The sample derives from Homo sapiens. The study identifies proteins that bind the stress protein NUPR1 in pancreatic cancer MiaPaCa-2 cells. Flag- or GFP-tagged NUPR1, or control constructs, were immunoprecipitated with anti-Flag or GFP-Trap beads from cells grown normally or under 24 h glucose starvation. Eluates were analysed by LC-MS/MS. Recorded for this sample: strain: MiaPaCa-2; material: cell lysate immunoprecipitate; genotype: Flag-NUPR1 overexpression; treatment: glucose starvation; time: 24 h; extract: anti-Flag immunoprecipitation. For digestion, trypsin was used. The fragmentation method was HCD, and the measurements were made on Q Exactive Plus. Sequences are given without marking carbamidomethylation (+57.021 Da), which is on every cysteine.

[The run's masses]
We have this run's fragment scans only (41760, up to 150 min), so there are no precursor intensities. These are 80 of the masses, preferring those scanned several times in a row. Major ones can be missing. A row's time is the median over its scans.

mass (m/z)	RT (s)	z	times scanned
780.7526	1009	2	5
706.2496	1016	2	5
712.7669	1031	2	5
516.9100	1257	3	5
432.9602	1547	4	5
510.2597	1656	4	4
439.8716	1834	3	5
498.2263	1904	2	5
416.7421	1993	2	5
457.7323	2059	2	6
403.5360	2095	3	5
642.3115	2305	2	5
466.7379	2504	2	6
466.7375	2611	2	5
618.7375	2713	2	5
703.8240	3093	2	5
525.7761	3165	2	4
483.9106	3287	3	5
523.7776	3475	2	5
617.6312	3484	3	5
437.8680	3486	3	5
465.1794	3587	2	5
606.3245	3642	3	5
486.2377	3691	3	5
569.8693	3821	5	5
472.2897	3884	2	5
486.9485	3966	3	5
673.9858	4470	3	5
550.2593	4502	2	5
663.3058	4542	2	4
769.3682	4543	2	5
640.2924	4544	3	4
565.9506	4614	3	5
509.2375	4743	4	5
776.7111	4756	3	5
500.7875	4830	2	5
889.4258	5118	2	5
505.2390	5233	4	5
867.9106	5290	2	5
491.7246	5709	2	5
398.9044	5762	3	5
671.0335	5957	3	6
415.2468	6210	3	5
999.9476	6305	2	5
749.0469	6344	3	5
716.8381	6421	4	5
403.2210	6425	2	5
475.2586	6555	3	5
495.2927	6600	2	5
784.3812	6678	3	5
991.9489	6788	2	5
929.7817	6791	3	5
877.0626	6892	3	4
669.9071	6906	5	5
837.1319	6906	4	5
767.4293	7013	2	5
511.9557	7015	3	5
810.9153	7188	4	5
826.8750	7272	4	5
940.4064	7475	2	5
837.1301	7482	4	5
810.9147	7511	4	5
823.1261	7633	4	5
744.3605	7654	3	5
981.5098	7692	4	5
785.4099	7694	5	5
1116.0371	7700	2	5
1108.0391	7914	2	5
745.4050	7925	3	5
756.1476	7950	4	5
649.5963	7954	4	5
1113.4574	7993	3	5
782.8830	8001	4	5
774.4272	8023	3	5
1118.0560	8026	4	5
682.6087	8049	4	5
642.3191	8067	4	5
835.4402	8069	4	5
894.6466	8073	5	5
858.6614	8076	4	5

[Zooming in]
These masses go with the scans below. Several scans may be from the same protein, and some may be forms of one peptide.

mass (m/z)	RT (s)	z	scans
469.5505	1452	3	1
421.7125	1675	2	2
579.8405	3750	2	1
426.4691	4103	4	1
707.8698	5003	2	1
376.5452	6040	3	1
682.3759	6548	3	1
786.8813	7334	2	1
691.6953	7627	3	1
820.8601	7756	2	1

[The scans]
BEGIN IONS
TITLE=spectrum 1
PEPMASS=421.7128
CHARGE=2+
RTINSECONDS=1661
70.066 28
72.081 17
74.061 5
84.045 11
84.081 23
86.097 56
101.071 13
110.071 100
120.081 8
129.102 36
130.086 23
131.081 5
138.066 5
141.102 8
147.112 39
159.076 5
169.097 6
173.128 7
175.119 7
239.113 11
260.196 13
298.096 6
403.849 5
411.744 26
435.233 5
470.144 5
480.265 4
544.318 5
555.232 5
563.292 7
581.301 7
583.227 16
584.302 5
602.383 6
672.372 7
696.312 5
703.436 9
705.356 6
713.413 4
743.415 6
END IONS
Best hit: HCN[+0.9840]GILK 0.95
Matched peaks: y1 = 147.112, y2 = 260.196, y6 = 705.356, b2 = 298.096, b4 = 470.144, b5 = 583.227, b6 = 696.312, y1-H2O = 129.102, y1-NH3 = 130.086, a5 = 555.232, imm K-NH3 = 84.081, imm L/I = 86.097, imm H = 110.071

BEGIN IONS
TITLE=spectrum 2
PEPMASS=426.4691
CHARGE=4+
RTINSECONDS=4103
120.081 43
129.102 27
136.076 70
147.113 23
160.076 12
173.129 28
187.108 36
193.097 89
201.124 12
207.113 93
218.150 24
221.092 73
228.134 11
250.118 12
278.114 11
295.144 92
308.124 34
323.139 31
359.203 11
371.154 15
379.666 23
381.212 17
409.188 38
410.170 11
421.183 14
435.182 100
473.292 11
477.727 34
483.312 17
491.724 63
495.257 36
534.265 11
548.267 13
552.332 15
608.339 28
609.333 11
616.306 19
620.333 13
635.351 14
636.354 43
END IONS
Best hit: CKAEHDQLLLNYAK 0.99
Matched peaks: y1 = 147.113, y2 = 218.150, y3 = 381.212, y4 = 495.257, y5 = 608.339, b6++ = 371.154, b7++ = 435.182, b8++ = 491.724, b9++ = 548.267, y1-H2O = 129.102, y2-NH3 = 201.124, imm Y = 136.076

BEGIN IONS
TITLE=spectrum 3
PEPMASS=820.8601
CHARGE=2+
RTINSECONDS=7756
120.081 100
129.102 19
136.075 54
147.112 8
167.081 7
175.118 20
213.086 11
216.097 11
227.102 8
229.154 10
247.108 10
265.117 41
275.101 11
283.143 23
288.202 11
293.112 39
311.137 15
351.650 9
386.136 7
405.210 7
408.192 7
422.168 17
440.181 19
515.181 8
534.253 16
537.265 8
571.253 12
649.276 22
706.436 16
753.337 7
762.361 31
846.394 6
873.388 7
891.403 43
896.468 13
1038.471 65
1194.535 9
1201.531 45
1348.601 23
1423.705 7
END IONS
Best hit: EYFYFELDETER 0.99
Matched peaks: y1 = 175.118, y3 = 405.210, y4 = 534.253, y5 = 649.276, y6 = 762.361, y7 = 891.403, y8 = 1038.471, y9 = 1201.531, y10 = 1348.601, b2 = 293.112, b3 = 440.181, y7-H2O = 873.388, b2-H2O = 275.101, b3-H2O = 422.168, a2 = 265.117, int. YF-CO = 283.143, int. YF = 311.137, imm F = 120.081, imm Y = 136.075

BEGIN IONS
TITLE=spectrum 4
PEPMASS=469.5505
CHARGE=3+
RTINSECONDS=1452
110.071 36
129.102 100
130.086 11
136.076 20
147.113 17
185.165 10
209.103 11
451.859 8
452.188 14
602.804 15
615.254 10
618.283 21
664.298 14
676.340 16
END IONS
Best hit: HADQYKEQMEK 0.95
Matched peaks: y1 = 147.113, y5 = 664.298, b2 = 209.103, b4 = 452.188, b5 = 615.254, y1-H2O = 129.102, y1-NH3 = 130.086, imm H = 110.071, imm Y = 136.076

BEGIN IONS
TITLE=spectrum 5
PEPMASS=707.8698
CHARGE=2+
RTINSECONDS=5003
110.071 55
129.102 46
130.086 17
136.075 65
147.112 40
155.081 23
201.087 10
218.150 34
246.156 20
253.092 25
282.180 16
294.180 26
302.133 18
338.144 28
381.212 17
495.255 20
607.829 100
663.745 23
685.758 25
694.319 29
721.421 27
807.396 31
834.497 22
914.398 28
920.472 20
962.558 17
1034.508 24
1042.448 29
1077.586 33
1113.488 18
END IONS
Relative to scan 2, this peptide measures about 288.12 Da lighter. The peaks in common include scan 2's y1, y2, y3 and y4.
Best hit: AEHDQLLLNYAK 0.99
Matched peaks: y1 = 147.112, y2 = 218.150, y3 = 381.212, y4 = 495.255, y6 = 721.421, y7 = 834.497, y8 = 962.558, y9 = 1077.586, y10++ = 607.829, b2 = 201.087, b3 = 338.144, b6 = 694.319, b7 = 807.396, b8 = 920.472, b9 = 1034.508, y1-H2O = 129.102, y1-NH3 = 130.086, int. HD = 253.092, imm H = 110.071, imm Y = 136.075

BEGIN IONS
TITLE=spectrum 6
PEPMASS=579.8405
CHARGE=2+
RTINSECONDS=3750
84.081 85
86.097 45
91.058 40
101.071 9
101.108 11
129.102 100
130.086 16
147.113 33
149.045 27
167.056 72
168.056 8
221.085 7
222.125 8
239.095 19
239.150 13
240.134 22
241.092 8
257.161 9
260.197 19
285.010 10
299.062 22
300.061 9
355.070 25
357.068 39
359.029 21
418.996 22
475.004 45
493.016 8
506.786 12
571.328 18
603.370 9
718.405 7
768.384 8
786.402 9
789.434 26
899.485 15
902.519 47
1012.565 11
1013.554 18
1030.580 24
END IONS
Best hit: KQLADETLLK 0.99
Matched peaks: y1 = 147.113, y2 = 260.197, y5 = 603.370, y6 = 718.405, y7 = 789.434, y8 = 902.519, y9 = 1030.580, b2 = 257.161, b7 = 786.402, b8 = 899.485, b9 = 1012.565, b9++ = 506.786, y1-H2O = 129.102, y1-NH3 = 130.086, y9-NH3 = 1013.554, b2-H2O = 239.150, b2-NH3 = 240.134, b7-H2O = 768.384, a1 = 101.108, prec-NH3++ = 571.328, imm K-NH3 = 84.081, imm L/I = 86.097, imm Q = 101.071

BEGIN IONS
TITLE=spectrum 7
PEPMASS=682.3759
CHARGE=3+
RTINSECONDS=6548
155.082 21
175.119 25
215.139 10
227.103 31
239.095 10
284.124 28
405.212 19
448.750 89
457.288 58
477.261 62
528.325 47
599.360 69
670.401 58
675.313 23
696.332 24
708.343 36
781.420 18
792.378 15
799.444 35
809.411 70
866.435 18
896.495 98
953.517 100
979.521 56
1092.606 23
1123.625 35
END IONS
Best hit: LPGEGNAGLLGLGPEAAAPGKR 0.98
Matched peaks: y1 = 175.119, y4 = 457.288, y5 = 528.325, y6 = 599.360, y7 = 670.401, y8 = 799.444, y9 = 896.495, y9++ = 448.750, y10 = 953.517, y10++ = 477.261, y12 = 1123.625, b8 = 696.332, b9 = 809.411, b11 = 979.521, b12 = 1092.606, a9 = 781.420, int. PG = 155.082, int. PE = 227.103, int. PGE = 284.124

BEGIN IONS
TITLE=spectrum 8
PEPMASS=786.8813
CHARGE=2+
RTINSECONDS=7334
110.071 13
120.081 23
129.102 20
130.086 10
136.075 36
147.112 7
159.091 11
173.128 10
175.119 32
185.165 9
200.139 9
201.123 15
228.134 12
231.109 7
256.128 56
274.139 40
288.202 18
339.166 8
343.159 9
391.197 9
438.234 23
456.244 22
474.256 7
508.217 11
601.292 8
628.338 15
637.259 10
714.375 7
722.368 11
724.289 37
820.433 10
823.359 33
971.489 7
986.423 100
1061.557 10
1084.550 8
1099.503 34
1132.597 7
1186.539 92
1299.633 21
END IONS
Best hit: SSVISIYVSESMDR 0.99
Matched peaks: y1 = 175.119, y4 = 508.217, y5 = 637.259, y6 = 724.289, y7 = 823.359, y8 = 986.423, y9 = 1099.503, y10 = 1186.539, y11 = 1299.633, b3 = 274.139, b5 = 474.256, b3-H2O = 256.128, b5-H2O = 456.244, int. IS-CO = 173.128, int. IS = 201.123, imm Y = 136.075

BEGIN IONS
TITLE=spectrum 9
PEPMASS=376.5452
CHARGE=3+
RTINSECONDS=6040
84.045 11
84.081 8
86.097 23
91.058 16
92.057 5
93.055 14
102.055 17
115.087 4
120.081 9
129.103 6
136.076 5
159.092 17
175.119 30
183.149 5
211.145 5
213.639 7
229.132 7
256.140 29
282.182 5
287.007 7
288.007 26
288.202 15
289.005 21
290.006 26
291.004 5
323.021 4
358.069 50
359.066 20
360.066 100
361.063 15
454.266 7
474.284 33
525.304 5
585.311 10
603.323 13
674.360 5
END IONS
Best hit: DKPLAEWLR 0.99
Matched peaks: y1 = 175.119, y2 = 288.202, y3 = 474.284, y4 = 603.323, y5 = 674.360, b4 = 454.266, b5 = 525.304, y3-NH3++ = 229.132, y4-H2O = 585.311, int. PLA = 282.182, imm E-H2O = 84.045, imm K-NH3 = 84.081, imm L/I = 86.097, imm E = 102.055, imm W = 159.092

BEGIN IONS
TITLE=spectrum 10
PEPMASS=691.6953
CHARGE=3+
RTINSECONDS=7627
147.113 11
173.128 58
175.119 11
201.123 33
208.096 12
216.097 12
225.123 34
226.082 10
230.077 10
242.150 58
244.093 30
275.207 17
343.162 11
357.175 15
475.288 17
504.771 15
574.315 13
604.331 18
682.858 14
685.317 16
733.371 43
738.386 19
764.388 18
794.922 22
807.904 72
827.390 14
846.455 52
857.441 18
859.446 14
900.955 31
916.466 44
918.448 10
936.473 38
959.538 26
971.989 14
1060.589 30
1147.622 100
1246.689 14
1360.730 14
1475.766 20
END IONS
Best hit: LQNELDNVSTLLEEAEKK 0.99
Matched peaks: y1 = 147.113, y2 = 275.207, y4 = 475.288, y5 = 604.331, y6 = 733.371, y7 = 846.455, y8 = 959.538, y9 = 1060.589, y10 = 1147.622, y10++ = 574.315, y11 = 1246.689, y12 = 1360.730, y13 = 1475.766, y13++ = 738.386, y14++ = 794.922, y15++ = 859.446, y16++ = 916.466, b2 = 242.150, b7 = 827.390, y17-NH3++ = 971.989, b2-NH3 = 225.123, int. NE-CO = 216.097, int. NE-H2O = 226.082, int. DN = 230.077, int. NE = 244.093, int. LDN = 343.162, int. NEL = 357.175

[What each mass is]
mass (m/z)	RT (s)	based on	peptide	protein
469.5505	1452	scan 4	HADQYKEQMEK	MYH10
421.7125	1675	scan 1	HCN[+0.9840]GILK	BRD2
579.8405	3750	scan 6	KQLADETLLK	LMNB1
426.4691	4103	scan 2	CKAEHDQLLLNYAK	LMNB1
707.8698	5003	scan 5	AEHDQLLLNYAK	LMNB1
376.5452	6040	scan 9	DKPLAEWLR	PIK3C2A
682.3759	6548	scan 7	LPGEGNAGLLGLGPEAAAPGKR	BRD2
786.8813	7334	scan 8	SSVISIYVSESMDR	DSG2
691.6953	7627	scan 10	LQNELDNVSTLLEEAEKK	MYH10
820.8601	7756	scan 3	EYFYFELDETER	PPP1R10

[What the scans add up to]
- Scans 1 and 7: 2 peptides of Bromodomain-containing protein 2 (BRD2, P25440). These scans cover residues 11-32 and 352-358 of its 801 residues.
- Scans 2, 5 and 6: 3 peptides of Lamin-B1 (LMNB1, P20700). These scans cover residues 110-123 and 182-191 of its 586 residues.
- Scans 4 and 10: 2 peptides of Myosin-10 (MYH10, P35580). These scans cover residues 1285-1302 and 1864-1874 of its 1976 residues.